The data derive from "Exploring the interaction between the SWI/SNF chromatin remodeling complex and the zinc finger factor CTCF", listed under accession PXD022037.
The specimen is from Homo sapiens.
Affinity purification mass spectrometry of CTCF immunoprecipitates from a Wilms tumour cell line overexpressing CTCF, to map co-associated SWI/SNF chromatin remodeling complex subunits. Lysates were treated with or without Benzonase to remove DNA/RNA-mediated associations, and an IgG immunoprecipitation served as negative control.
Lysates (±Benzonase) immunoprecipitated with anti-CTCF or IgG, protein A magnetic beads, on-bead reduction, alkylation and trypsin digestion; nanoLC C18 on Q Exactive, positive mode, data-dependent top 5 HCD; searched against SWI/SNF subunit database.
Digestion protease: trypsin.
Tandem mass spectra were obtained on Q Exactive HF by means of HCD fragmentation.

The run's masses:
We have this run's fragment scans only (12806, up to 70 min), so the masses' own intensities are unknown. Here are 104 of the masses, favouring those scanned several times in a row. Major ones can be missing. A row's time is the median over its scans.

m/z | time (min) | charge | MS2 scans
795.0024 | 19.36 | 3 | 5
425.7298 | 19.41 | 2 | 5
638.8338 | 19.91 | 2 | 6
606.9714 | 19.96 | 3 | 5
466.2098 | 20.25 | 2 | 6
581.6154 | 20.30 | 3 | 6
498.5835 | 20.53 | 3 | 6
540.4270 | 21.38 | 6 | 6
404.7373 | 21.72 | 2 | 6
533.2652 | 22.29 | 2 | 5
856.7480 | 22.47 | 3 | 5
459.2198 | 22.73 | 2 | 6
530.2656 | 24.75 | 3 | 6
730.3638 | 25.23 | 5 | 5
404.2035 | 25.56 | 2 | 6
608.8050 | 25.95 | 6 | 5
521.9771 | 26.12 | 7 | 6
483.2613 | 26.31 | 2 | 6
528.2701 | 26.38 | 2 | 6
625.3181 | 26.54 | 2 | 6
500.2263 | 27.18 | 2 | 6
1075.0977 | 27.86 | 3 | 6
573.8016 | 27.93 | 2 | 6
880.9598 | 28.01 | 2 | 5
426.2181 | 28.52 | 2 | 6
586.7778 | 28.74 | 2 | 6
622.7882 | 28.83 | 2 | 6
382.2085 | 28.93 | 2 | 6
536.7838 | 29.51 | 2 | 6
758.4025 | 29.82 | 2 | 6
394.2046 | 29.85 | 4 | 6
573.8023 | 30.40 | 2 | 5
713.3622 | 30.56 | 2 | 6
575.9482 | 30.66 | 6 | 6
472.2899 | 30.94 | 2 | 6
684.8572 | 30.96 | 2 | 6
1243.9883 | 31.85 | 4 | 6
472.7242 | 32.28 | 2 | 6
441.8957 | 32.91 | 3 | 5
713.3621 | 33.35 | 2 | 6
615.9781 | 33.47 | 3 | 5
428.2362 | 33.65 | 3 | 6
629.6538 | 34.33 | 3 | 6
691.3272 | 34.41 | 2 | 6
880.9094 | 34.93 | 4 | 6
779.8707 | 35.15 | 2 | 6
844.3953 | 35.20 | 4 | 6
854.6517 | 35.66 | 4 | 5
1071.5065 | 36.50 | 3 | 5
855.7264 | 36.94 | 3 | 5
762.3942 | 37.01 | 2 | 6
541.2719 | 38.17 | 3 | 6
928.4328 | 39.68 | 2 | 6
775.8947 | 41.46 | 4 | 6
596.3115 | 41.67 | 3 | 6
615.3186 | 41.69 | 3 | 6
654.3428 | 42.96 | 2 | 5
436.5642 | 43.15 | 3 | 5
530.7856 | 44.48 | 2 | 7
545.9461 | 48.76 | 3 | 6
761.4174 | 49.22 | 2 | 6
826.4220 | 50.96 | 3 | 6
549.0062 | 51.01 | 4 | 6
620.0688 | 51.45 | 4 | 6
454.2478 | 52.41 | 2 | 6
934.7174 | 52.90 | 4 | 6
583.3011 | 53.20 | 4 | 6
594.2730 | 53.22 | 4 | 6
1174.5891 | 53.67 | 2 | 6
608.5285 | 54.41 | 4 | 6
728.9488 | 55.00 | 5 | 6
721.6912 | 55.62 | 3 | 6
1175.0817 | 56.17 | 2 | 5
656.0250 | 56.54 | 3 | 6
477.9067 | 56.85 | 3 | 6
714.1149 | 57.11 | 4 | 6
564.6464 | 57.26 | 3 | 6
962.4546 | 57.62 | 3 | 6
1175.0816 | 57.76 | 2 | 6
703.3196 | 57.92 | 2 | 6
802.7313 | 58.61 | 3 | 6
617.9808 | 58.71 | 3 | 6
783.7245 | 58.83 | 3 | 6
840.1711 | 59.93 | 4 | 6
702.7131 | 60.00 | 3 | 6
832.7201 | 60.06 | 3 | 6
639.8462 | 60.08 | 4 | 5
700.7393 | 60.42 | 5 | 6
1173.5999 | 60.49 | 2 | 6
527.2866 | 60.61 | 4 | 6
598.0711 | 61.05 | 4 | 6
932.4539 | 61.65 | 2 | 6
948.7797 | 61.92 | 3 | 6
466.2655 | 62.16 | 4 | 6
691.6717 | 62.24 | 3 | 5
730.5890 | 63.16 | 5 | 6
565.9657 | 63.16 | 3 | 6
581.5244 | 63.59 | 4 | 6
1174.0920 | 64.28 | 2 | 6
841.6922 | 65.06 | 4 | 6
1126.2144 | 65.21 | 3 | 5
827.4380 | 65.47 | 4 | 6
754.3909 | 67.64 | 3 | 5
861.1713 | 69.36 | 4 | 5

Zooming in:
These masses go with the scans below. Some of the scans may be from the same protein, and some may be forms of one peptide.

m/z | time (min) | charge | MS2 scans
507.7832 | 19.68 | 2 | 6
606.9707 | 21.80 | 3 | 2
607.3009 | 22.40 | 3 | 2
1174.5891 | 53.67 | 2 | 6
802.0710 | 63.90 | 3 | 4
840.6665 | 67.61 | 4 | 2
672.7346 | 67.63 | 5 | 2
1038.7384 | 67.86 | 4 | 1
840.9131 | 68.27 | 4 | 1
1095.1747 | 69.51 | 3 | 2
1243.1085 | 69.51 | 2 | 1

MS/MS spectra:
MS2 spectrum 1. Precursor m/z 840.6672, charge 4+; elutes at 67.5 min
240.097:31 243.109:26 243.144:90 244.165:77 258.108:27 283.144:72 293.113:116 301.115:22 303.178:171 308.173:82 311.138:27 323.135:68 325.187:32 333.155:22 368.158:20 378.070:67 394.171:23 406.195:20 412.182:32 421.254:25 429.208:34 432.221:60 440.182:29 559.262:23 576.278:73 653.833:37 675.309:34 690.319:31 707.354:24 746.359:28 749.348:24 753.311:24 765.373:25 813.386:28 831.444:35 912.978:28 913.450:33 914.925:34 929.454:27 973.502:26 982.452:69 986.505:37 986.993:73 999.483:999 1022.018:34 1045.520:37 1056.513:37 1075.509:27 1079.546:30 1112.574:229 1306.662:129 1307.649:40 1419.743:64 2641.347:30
Matched peaks:
303.178 y2
432.221 y3
675.309 y5
999.483 y8
1112.574 y9
1306.662 y10
653.833 y10 2+
1419.743 y11
831.444 y13 2+
912.978 y14 2+
986.505 y15 2+
1022.018 y16 2+
301.115 b3
429.208 b4
576.278 b5
690.319 b6
1075.509 b9
982.452 y8-NH3
412.182 b4-NH3
559.262 b5-NH3
929.454 b8-H2O
240.097 int(EQ-H2O)
243.109 int(QN)
243.144 int(NK)
258.108 int(EQ)
283.144 int(FY-CO)
293.113 int(YE)
308.173 int(LH[Carbamidomethyl])
311.138 int(FY)
325.187 int(LPN)
333.155 int(NAF)
421.254 int(ILH[Carbamidomethyl])
440.182 int(FYE)
ID: ADNKFNKEQQNAFYEILH[Carbamidomethyl]LPNLNEEQR, high

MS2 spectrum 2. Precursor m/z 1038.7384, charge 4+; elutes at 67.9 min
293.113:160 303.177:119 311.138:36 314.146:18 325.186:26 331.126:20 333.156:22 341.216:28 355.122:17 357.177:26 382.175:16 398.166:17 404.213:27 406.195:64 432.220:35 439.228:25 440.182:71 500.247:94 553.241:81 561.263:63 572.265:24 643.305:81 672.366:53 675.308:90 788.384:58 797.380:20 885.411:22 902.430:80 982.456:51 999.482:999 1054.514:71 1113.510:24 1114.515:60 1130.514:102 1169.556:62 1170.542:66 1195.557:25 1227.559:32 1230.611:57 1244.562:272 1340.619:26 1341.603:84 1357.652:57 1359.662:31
Matched peaks:
303.177 y2
432.220 y3
561.263 y4
675.308 y5
788.384 y6
902.430 y7
999.482 y8
500.247 y8 2+
1130.514 y9
1244.562 y10
1357.652 y11
1170.542 y29 3+
357.177 b3
572.265 b5
643.305 b6
1054.514 b10
1169.556 b11
1195.557 b21 2+
797.380 b21 3+
1341.603 b23 2+
885.411 y7-NH3
982.456 y8-NH3
1113.510 y9-NH3
1227.559 y10-NH3
1340.619 y11-NH3
293.113 int(YE)
311.138 int(FY)
314.146 int(QNA)
325.186 int(PNL)
331.126 int(NES)
333.156 int(NAF)
341.216 int(ILN)
382.175 int(AFY)
406.195 int(YEI)
439.228 int(PNLN)
440.182 int(FYE)
ID: LNESQAPKADN[Deamidated]NFNKEQQNAFYEILNMPNLNEEQR, low; alternatively LNESQAPKADNNFNKEQQN[Deamidated]AFYEILNMPNLNEEQR, very low; alternatively LNESQAPKADNNFN[Deamidated]KEQQNAFYEILNMPNLNEEQR, very low; alternatively LNESQAPKADNN[Deamidated]FNKEQQNAFYEILNMPNLNEEQR, very low
Localization is not certain.

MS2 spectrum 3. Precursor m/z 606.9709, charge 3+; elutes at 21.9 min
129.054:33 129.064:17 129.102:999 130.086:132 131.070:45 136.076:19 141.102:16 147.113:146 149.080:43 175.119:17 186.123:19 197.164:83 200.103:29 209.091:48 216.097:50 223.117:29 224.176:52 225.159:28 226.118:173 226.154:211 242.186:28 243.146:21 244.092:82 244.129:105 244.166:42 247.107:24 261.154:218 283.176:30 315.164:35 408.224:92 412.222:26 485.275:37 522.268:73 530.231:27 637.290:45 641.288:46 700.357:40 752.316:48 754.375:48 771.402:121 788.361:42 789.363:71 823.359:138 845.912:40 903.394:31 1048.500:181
Matched peaks:
147.113 y1
261.154 y2
408.224 y3
522.268 y4
637.290 y5
752.316 y6
823.359 y7
1048.500 y9
789.363 y14 2+
845.912 y15 2+
242.186 b2
485.275 b4
700.357 b6
771.402 b7
129.102 y1-H2O
130.086 y1-NH3
243.146 y2-H2O
244.129 y2-NH3
224.176 b2-H2O
225.159 b2-NH3
754.375 b7-NH3
200.103 int(QA)
216.097 int(SQ)
226.154 int(PK)
244.092 int(NE)
315.164 int(KAD)
412.222 int(PKAD)
641.288 int(PKADN[Deamidated]N)
ID: KLNESQAPKADN[Deamidated]NFNK, high; alternatively KLNESQAPKADNN[Deamidated]FNK, very low
Localization is not certain.

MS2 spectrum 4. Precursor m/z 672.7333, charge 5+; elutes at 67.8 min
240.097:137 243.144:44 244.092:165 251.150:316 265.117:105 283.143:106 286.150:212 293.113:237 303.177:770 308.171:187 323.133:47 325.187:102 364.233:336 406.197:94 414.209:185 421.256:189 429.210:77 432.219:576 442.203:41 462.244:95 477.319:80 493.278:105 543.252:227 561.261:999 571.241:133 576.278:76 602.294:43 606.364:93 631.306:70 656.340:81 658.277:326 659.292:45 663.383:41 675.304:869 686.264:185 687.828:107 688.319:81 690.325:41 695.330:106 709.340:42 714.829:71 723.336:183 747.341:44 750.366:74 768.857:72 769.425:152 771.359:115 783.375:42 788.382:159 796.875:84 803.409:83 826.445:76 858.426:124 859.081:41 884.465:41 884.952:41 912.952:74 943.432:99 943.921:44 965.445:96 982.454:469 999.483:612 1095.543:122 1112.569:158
Same neutral mass as scan 1, at another charge and at about the same time. A modification may sit on another residue here, which would move the fragments between the two sites. Shared peaks include that scan's y2, y3, y5, y8 and y9.
Matched peaks:
303.177 y2
432.219 y3
561.261 y4
675.304 y5
788.382 y6
999.483 y8
1112.569 y9
244.092 b2
747.341 b6
687.828 b11 2+
723.336 b12 2+
796.875 b13 2+
286.150 y2-NH3
414.209 y3-H2O
543.252 y4-H2O
658.277 y5-NH3
771.359 y6-NH3
982.454 y8-NH3
1095.543 y9-NH3
714.829 b12-NH3 2+
243.144 int(NK)
251.150 int(LH)
265.117 int(YE-CO)
293.113 int(YE)
325.187 int(LPN)
364.233 int(ILH)
406.197 int(YEI)
442.203 int(QQNA)
462.244 int(HLPN)
477.319 int(ILHL)
493.278 int(EILH)
ID: [Carbamidomethyl]-ADNKFNKEQQNAFYEILHLPNLNEEQR, moderate; alternatively ADNKFNK[Carbamidomethyl]EQQNAFYEILHLPNLNEEQR, very low
Localization is not certain.

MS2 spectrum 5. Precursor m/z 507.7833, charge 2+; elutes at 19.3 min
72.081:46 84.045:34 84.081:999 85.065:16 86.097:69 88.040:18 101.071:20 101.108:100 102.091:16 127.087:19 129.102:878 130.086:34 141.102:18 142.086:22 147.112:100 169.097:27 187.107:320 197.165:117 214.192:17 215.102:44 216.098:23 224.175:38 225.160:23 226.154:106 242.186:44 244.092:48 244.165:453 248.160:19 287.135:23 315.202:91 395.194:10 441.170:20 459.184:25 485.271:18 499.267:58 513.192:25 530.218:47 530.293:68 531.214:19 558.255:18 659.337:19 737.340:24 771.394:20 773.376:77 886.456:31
Against scan 3, the neutral mass is about 804.34 Da lighter. Shared peaks include scan 3's b2, b4, b7 and y1. Moved by the same mass: that scan's y9 to 244.165 (y2 here).
Matched peaks:
147.112 y1
244.165 y2
315.202 y3
530.293 y5
659.337 y6
773.376 y7
886.456 y8
242.186 b2
485.271 b4
771.394 b7
129.102 y1-H2O
130.086 y1-NH3
226.154 y2-H2O
224.175 b2-H2O
225.160 b2-NH3
101.108 a1
214.192 a2
499.267 precursor-NH3 2+
287.135 int(SQA)
459.184 int(NESQ)
84.045 immonium E-H2O
84.081 immonium K-NH3
86.097 immonium L/I
101.071 immonium Q
ID: KLNESQAPK, very high

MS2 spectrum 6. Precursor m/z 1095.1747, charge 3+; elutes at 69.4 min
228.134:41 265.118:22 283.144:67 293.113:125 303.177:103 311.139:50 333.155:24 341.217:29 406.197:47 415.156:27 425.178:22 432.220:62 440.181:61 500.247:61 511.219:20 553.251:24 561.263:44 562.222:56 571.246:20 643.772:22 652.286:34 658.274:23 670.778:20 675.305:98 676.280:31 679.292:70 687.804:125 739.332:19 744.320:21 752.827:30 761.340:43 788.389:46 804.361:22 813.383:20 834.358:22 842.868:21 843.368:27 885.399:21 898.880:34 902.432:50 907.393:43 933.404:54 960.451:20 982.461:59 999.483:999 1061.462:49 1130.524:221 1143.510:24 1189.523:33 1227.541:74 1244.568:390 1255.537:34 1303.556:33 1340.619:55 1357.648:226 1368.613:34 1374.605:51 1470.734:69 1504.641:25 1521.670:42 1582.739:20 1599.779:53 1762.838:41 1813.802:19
Matched peaks:
303.177 y2
432.220 y3
561.263 y4
675.305 y5
788.389 y6
902.432 y7
999.483 y8
500.247 y8 2+
1130.524 y9
1244.568 y10
1357.648 y11
1470.734 y12
1599.779 y13
1762.838 y14
415.156 b4
562.222 b5
804.361 b7
933.404 b8
1061.462 b9
1189.523 b10
1303.556 b11
652.286 b11 2+
1374.605 b12
687.804 b12 2+
1521.670 b13
761.340 b13 2+
842.868 b14 2+
907.393 b15 2+
658.274 y5-NH3
885.399 y7-NH3
982.461 y8-NH3
1227.541 y10-NH3
1340.619 y11-NH3
1582.739 y13-NH3
643.772 b11-NH3 2+
679.292 b12-NH3 2+
1504.641 b13-NH3
752.827 b13-NH3 2+
834.358 b14-NH3 2+
898.880 b15-NH3 2+
228.134 int(LN)
265.118 int(YE-CO)
283.144 int(FY-CO)
293.113 int(YE)
311.139 int(FY)
333.155 int(NAF)
341.217 int(ILN)
406.197 int(YEI)
440.181 int(FYE)
511.219 int(AFYE)
843.368 b14 2+ iso1
ID: ADNNFNKEQQNAFYEILNMPNLNEEQR, very high

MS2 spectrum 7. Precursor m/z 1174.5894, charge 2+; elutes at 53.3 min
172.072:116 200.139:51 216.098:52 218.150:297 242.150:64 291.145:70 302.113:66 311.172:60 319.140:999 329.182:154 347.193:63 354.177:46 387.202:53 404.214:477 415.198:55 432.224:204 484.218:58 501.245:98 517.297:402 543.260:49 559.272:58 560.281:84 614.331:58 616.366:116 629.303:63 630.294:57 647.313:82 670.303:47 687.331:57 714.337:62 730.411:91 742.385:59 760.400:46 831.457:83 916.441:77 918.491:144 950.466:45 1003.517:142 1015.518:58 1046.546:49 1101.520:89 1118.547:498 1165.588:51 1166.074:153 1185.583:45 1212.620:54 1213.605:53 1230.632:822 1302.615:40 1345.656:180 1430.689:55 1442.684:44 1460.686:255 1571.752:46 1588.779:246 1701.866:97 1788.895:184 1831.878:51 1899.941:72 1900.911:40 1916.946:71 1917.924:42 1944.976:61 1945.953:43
Matched peaks:
218.150 y2
347.193 y3
404.214 y4
517.297 y5
616.366 y6
730.411 y7
831.457 y8
918.491 y9
1046.546 y10
1230.632 y12
1345.656 y13
1460.686 y14
1588.779 y15
1701.866 y16
1788.895 y17
1916.946 y18
1015.518 y19 2+
172.072 b2
319.140 b3
432.224 b4
560.281 b5
647.313 b6
760.400 b7
1003.517 b9
1118.547 b10
1430.689 b13
1831.878 b17
916.441 b17 2+
1944.976 b18
200.139 y2-H2O
329.182 y3-H2O
1212.620 y12-H2O
1213.605 y12-NH3
1442.684 y14-H2O
1571.752 y15-NH3
1899.941 y18-NH3
950.466 y18-NH3 2+
302.113 b3-NH3
415.198 b4-NH3
543.260 b5-NH3
629.303 b6-H2O
630.294 b6-NH3
742.385 b7-H2O
291.145 a3
1165.588 precursor-H2O 2+
1166.074 precursor-NH3 2+
216.098 int(QS)
242.150 int(IQ)
ID: NGFIQSLKDDPSQSTNVLGEAK, very high

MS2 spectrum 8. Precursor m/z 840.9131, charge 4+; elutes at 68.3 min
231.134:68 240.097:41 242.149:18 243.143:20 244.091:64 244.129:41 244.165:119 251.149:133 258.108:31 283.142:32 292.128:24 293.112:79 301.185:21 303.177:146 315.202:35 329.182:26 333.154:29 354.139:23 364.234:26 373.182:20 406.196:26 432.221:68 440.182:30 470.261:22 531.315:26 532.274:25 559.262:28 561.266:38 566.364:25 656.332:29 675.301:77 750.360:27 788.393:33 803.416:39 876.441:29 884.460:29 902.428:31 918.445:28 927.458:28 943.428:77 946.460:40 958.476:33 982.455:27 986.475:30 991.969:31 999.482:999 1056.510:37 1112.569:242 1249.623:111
Matched peaks:
303.177 y2
432.221 y3
561.266 y4
675.301 y5
788.393 y6
902.428 y7
999.482 y8
1112.569 y9
1249.623 y10
884.460 y14 2+
943.428 b15 2+
1056.510 b17 2+
750.360 b18 3+
982.455 y8-NH3
240.097 int(EQ-H2O)
243.143 int(NK)
244.091 int(NE)
251.149 int(LH)
258.108 int(EQ)
293.112 int(YE)
333.154 int(NAF)
364.234 int(ILH)
406.196 int(YEI)
440.182 int(FYE)
ID: ADNK[Carboxymethyl]FNKEQQNAFYEILHLPNLNEEQR, very low; alternatively ADNKFNK[Carboxymethyl]EQQNAFYEILHLPNLNEEQR, very low
Localization is not certain.

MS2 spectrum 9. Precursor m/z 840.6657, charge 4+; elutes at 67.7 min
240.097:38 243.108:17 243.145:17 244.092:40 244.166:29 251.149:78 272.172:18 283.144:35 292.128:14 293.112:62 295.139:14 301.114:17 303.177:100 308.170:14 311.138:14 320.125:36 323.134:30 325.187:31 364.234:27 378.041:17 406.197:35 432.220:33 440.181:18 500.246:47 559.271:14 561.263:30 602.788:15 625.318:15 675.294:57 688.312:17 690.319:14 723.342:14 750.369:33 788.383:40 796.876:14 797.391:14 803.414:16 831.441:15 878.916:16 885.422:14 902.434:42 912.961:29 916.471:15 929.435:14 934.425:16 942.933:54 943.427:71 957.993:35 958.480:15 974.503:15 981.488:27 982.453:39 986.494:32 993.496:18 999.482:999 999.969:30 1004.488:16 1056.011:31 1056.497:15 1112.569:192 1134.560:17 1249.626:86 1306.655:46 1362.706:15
Matched peaks:
303.177 y2
432.220 y3
561.263 y4
788.383 y6
902.434 y7
999.482 y8
500.246 y8 2+
1112.569 y9
1249.626 y10
625.318 y10 2+
1362.706 y11
957.993 y15 2+
301.114 b3
690.319 b6
1004.488 b8
723.342 b12 2+
796.876 b13 2+
942.933 b15 2+
1056.011 b17 2+
982.453 y8-NH3
934.425 b15-NH3 2+
243.108 int(QN)
243.145 int(NK)
244.092 int(NE)
251.149 int(LH)
283.144 int(FY-CO)
293.112 int(YE)
311.138 int(FY)
325.187 int(LPN)
364.234 int(ILH)
406.197 int(YEI)
440.181 int(FYE)
943.427 b15 2+ iso1
ID: ADNKFNK[Carbamidomethyl]EQQNAFYEILHLPNLNEEQR, very low; alternatively ADNKFNKE[Carbamidomethyl]QQNAFYEILHLPNLNEEQR, very low; alternatively [Carbamidomethyl]-ADNKFNKEQQNAFYEILHLPNLNEEQR, very low
Localization is not certain.

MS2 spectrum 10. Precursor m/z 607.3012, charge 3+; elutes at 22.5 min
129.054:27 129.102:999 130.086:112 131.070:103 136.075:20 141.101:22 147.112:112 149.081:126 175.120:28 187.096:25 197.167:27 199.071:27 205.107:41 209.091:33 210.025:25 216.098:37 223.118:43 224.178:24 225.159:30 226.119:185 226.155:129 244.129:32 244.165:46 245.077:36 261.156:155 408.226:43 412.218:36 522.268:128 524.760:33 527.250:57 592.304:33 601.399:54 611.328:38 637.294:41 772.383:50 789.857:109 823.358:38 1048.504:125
Compared with scan 3, this peptide measures about 0.99 Da heavier. Shared peaks include that scan's y1, y2, y3, y4, y5, y7 and y9. Shifted by that mass, divided by the ion's charge: that scan's b7 to 772.383, y14 2+ to 789.857.
Matched peaks:
147.112 y1
261.156 y2
408.226 y3
522.268 y4
637.294 y5
823.358 y7
1048.504 y9
524.760 y9 2+
789.857 y14 2+
772.383 b7
592.304 b11 2+
129.102 y1-H2O
130.086 y1-NH3
244.129 y2-NH3
224.178 b2-H2O
225.159 b2-NH3
412.218 int(PKAD)
527.250 int(PKADN[Deamidated])
ID: KLN[Deamidated]ESQAPKADN[Deamidated]NFNK, low; alternatively KLNESQ[Deamidated]APKADN[Deamidated]NFNK, very low; alternatively KLN[Deamidated]ESQAPKADNN[Deamidated]FNK, very low
Localization is not certain.

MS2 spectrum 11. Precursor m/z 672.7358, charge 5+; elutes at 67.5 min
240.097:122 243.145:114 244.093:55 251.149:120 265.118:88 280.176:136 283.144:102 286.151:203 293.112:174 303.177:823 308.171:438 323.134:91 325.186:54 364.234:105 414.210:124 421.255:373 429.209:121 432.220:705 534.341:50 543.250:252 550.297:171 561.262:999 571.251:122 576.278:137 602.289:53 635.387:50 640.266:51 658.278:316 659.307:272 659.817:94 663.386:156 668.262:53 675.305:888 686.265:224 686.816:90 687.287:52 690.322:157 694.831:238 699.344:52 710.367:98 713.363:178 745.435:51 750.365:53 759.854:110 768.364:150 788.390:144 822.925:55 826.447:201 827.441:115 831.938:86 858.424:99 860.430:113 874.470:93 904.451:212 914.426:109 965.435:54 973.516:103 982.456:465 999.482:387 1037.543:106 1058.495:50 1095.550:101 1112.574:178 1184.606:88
The same neutral mass as scan 1, at another charge and at about the same time. Recurring here: scan 1's b4, b5, b6, y2, y3, y5, y8 and y9.
Matched peaks:
303.177 y2
432.220 y3
561.262 y4
675.305 y5
788.390 y6
999.482 y8
1112.574 y9
710.367 y11 2+
429.209 b4
576.278 b5
690.322 b6
602.289 b10 2+
659.307 b11 2+
694.831 b12 2+
768.364 b13 2+
914.426 b15 2+
286.151 y2-NH3
414.210 y3-H2O
543.250 y4-H2O
658.278 y5-NH3
982.456 y8-NH3
1095.550 y9-NH3
822.925 y13-NH3 2+
904.451 y14-NH3 2+
1058.495 b9-NH3
759.854 b13-NH3 2+
243.145 int(NK)
244.093 int(NE)
265.118 int(YE-CO)
280.176 int(LH[Carbamidomethyl]-CO)
293.112 int(YE)
308.171 int(LH[Carbamidomethyl])
325.186 int(LPN)
421.255 int(ILH[Carbamidomethyl])
534.341 int(ILH[Carbamidomethyl]L)
550.297 int(EILH[Carbamidomethyl])
ID: ADNKFNKEQQNAFYEILH[Carbamidomethyl]LPNLNEEQR, moderate

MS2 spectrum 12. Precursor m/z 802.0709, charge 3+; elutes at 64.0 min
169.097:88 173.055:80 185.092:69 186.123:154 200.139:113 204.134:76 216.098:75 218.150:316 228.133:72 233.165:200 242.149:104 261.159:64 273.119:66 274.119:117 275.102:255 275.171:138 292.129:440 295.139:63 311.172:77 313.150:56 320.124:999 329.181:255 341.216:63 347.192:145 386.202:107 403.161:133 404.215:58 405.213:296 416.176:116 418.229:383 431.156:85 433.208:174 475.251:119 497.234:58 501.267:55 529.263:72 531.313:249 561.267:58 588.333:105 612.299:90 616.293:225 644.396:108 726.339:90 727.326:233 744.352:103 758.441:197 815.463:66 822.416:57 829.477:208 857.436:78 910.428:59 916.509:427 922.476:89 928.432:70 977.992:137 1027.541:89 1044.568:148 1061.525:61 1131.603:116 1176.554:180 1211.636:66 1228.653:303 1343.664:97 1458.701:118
Matched peaks:
218.150 y2
347.192 y3
418.229 y4
531.313 y5
644.396 y6
758.441 y7
829.477 y8
916.509 y9
1044.568 y10
1131.603 y11
1228.653 y12
1458.701 y14
1061.525 b9
1176.554 b10
200.139 y2-H2O
329.181 y3-H2O
1027.541 y10-NH3
1211.636 y12-NH3
977.992 y18-H2O 2+
273.119 int(SAN)
295.139 int(PSQ-H2O)
313.150 int(PSQ)
341.216 int(NLL)
386.202 int(SANL)
ID: NGFIQSLK[Carboxymethyl]DDPSQSANLLAEAK, low; alternatively [Carboxymethyl]-NGFIQSLKDDPSQSANLLAEAK, very low
Localization is not certain.

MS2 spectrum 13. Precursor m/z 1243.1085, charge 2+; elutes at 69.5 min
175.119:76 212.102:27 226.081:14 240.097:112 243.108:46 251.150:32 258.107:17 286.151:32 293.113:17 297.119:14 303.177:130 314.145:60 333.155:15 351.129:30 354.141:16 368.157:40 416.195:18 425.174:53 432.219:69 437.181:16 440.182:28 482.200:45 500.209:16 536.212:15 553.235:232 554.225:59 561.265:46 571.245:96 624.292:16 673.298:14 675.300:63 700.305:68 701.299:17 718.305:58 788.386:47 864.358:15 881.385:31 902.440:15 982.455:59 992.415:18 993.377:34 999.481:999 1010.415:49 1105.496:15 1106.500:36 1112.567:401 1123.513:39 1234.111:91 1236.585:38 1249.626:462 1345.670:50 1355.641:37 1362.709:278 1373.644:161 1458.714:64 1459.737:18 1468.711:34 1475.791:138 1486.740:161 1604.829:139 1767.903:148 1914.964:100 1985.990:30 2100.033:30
Relative to scan 1, the neutral mass is about 874.44 Da lighter. The peaks in common include that scan's y2, y3, y5, y8 and y9.
Matched peaks:
175.119 y1
303.177 y2
432.219 y3
561.265 y4
675.300 y5
788.386 y6
902.440 y7
999.481 y8
1112.567 y9
1249.626 y10
1362.709 y11
1475.791 y12
1604.829 y13
1767.903 y14
1914.964 y15
1985.990 y16
2100.033 y17
258.107 b2
500.209 b4
571.245 b5
718.305 b6
881.385 b7
1010.415 b8
1123.513 b9
1236.585 b10
1373.644 b11
1486.740 b12
286.151 y2-NH3
982.455 y8-NH3
1345.670 y11-NH3
240.097 b2-H2O
368.157 b3-H2O
482.200 b4-H2O
553.235 b5-H2O
554.225 b5-NH3
700.305 b6-H2O
864.358 b7-NH3
992.415 b8-H2O
1105.496 b9-H2O
1355.641 b11-H2O
1468.711 b12-H2O
1234.111 precursor-H2O 2+
212.102 int(PN)
243.108 int(QN)
251.150 int(LH)
293.113 int(YE)
314.145 int(QNA)
333.155 int(NAF)
440.182 int(FYE)
ID: EQQNAFYEILHLPNLNEEQR, very high

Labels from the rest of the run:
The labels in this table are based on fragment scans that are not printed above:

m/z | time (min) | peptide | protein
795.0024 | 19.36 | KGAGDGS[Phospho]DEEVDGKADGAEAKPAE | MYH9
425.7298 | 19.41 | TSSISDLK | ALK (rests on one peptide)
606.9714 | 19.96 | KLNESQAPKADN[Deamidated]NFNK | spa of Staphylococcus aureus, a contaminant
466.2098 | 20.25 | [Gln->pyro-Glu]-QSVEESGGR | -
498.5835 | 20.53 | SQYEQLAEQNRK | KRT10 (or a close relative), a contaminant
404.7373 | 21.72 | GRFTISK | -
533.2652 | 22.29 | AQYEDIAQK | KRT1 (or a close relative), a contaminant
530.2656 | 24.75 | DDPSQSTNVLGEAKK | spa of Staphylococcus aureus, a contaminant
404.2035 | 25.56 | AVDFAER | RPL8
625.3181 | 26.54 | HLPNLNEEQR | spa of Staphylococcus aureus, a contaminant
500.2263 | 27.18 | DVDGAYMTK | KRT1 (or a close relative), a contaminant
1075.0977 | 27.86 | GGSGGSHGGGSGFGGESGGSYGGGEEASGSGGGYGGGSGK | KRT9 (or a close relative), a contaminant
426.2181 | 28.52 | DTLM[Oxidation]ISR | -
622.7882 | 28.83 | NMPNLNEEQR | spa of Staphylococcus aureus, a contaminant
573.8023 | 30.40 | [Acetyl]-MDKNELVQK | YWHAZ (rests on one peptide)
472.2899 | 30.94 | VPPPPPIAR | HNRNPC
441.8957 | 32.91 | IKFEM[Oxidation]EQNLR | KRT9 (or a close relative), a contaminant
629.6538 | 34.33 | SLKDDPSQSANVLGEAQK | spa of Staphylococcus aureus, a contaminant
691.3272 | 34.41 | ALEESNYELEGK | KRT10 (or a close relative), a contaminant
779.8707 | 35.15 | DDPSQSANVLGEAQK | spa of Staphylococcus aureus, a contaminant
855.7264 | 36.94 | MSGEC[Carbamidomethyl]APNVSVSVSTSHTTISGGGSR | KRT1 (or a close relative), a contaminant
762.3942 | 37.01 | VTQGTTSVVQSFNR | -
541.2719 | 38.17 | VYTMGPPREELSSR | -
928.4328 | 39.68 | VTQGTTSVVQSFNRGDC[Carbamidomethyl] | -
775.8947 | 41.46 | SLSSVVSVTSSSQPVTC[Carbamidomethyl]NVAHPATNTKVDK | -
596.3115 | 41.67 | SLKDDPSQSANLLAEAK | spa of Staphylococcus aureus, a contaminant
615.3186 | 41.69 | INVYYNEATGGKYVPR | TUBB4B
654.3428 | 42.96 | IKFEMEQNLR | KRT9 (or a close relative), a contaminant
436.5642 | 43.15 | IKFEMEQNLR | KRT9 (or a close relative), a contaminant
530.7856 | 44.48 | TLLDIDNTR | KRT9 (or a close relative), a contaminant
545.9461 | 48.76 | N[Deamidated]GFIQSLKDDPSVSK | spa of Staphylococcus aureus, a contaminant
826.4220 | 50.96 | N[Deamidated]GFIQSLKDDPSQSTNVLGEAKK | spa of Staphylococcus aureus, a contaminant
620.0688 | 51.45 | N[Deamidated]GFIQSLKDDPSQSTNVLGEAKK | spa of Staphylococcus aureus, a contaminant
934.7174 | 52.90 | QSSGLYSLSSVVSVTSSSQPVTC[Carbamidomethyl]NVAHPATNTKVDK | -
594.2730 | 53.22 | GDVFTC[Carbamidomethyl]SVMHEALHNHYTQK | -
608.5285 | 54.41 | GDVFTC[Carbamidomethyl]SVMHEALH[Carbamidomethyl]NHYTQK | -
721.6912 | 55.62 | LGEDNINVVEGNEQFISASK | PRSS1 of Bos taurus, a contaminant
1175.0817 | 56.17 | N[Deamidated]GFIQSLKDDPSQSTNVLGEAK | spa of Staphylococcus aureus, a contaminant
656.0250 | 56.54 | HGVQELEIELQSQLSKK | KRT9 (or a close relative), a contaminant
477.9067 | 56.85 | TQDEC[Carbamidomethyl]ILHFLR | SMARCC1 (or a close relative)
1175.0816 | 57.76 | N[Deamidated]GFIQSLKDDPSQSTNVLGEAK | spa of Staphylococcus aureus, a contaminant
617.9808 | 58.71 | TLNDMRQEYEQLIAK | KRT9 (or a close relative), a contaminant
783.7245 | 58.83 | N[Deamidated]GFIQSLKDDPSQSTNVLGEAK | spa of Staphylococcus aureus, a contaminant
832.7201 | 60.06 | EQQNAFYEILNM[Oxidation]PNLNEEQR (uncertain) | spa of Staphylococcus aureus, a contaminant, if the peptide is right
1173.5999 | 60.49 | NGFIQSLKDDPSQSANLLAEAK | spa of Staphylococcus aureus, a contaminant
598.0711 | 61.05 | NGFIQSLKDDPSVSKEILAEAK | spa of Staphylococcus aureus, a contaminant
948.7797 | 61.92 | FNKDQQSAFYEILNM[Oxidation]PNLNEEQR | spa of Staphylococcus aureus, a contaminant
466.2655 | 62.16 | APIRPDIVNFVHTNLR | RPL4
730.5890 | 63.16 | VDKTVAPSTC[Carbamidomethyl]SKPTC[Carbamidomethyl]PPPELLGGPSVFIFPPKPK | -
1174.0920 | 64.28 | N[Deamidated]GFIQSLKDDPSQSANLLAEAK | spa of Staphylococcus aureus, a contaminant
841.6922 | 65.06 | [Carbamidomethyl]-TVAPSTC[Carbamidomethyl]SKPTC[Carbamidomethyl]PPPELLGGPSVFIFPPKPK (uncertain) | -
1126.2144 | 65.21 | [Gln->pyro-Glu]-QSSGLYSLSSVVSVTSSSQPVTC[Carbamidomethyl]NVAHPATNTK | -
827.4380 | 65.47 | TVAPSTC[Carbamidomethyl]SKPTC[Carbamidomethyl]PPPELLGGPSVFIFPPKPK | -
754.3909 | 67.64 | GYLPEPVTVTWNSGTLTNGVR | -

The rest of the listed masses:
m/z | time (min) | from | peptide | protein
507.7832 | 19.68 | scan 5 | KLNESQAPK | spa of Staphylococcus aureus, a contaminant
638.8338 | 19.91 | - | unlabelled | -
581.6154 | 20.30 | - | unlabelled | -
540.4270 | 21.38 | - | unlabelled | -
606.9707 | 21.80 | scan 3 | KLNESQAPKADN[Deamidated]NFNK (site uncertain) | spa of Staphylococcus aureus, a contaminant
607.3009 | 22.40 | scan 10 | KLN[Deamidated]ESQAPKADN[Deamidated]NFNK (site uncertain) | spa of Staphylococcus aureus, a contaminant
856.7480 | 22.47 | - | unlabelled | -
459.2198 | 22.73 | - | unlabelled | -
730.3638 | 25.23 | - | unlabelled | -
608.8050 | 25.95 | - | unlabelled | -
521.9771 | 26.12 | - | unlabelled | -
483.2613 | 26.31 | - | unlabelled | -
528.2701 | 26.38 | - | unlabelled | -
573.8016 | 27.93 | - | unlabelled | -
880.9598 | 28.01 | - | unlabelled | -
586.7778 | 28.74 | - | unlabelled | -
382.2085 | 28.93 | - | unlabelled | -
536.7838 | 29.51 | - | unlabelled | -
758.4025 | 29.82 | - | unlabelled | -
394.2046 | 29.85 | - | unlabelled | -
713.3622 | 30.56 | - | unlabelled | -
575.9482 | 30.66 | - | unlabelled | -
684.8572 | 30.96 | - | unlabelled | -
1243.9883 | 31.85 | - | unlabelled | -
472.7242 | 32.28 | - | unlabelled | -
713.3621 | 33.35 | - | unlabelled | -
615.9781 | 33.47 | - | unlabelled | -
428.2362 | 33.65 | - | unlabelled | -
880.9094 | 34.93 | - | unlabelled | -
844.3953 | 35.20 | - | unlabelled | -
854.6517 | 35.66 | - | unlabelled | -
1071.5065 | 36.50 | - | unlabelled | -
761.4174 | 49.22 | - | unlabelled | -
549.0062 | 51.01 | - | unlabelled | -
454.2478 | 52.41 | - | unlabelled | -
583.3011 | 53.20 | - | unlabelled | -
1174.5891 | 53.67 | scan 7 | NGFIQSLKDDPSQSTNVLGEAK | spa of Staphylococcus aureus, a contaminant
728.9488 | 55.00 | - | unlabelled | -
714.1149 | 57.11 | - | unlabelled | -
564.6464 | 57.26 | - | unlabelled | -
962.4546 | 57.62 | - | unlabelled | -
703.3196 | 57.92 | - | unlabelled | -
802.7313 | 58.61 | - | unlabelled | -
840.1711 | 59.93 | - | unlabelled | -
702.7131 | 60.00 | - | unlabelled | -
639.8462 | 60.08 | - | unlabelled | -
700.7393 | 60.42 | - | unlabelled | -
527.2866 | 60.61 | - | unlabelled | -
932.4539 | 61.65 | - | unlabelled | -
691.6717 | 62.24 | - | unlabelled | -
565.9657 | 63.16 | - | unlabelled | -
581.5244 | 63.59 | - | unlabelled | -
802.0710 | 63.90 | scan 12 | NGFIQSLK[Carboxymethyl]DDPSQSANLLAEAK (uncertain) | spa of Staphylococcus aureus, a contaminant, if the peptide is right
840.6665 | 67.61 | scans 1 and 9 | ADNKFNKEQQNAFYEILH[Carbamidomethyl]LPNLNEEQR | spa of Staphylococcus aureus, a contaminant
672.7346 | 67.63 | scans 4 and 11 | ADNKFNKEQQNAFYEILH[Carbamidomethyl]LPNLNEEQR (uncertain) | spa of Staphylococcus aureus, a contaminant, if the peptide is right
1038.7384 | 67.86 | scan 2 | LNESQAPKADN[Deamidated]NFNKEQQNAFYEILNMPNLNEEQR (site uncertain) | spa of Staphylococcus aureus, a contaminant
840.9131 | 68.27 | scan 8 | ADNK[Carboxymethyl]FNKEQQNAFYEILHLPNLNEEQR (only a guess) | spa of Staphylococcus aureus, a contaminant, if the peptide is right
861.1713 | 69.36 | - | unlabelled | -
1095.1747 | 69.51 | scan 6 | ADNNFNKEQQNAFYEILNMPNLNEEQR | spa of Staphylococcus aureus, a contaminant
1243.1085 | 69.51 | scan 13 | EQQNAFYEILHLPNLNEEQR | spa of Staphylococcus aureus, a contaminant

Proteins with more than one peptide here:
- Scans 1, 2, 3, 5, 6, 7, 10 and 13: 7 peptides of Immunoglobulin G-binding protein A (spa, P38507, Staphylococcus aureus), a common contaminant. These scans cover residues 123-180 and 212-238 of its 508 residues. Scans 4, 8, 9, 11 and 12 may belong here too.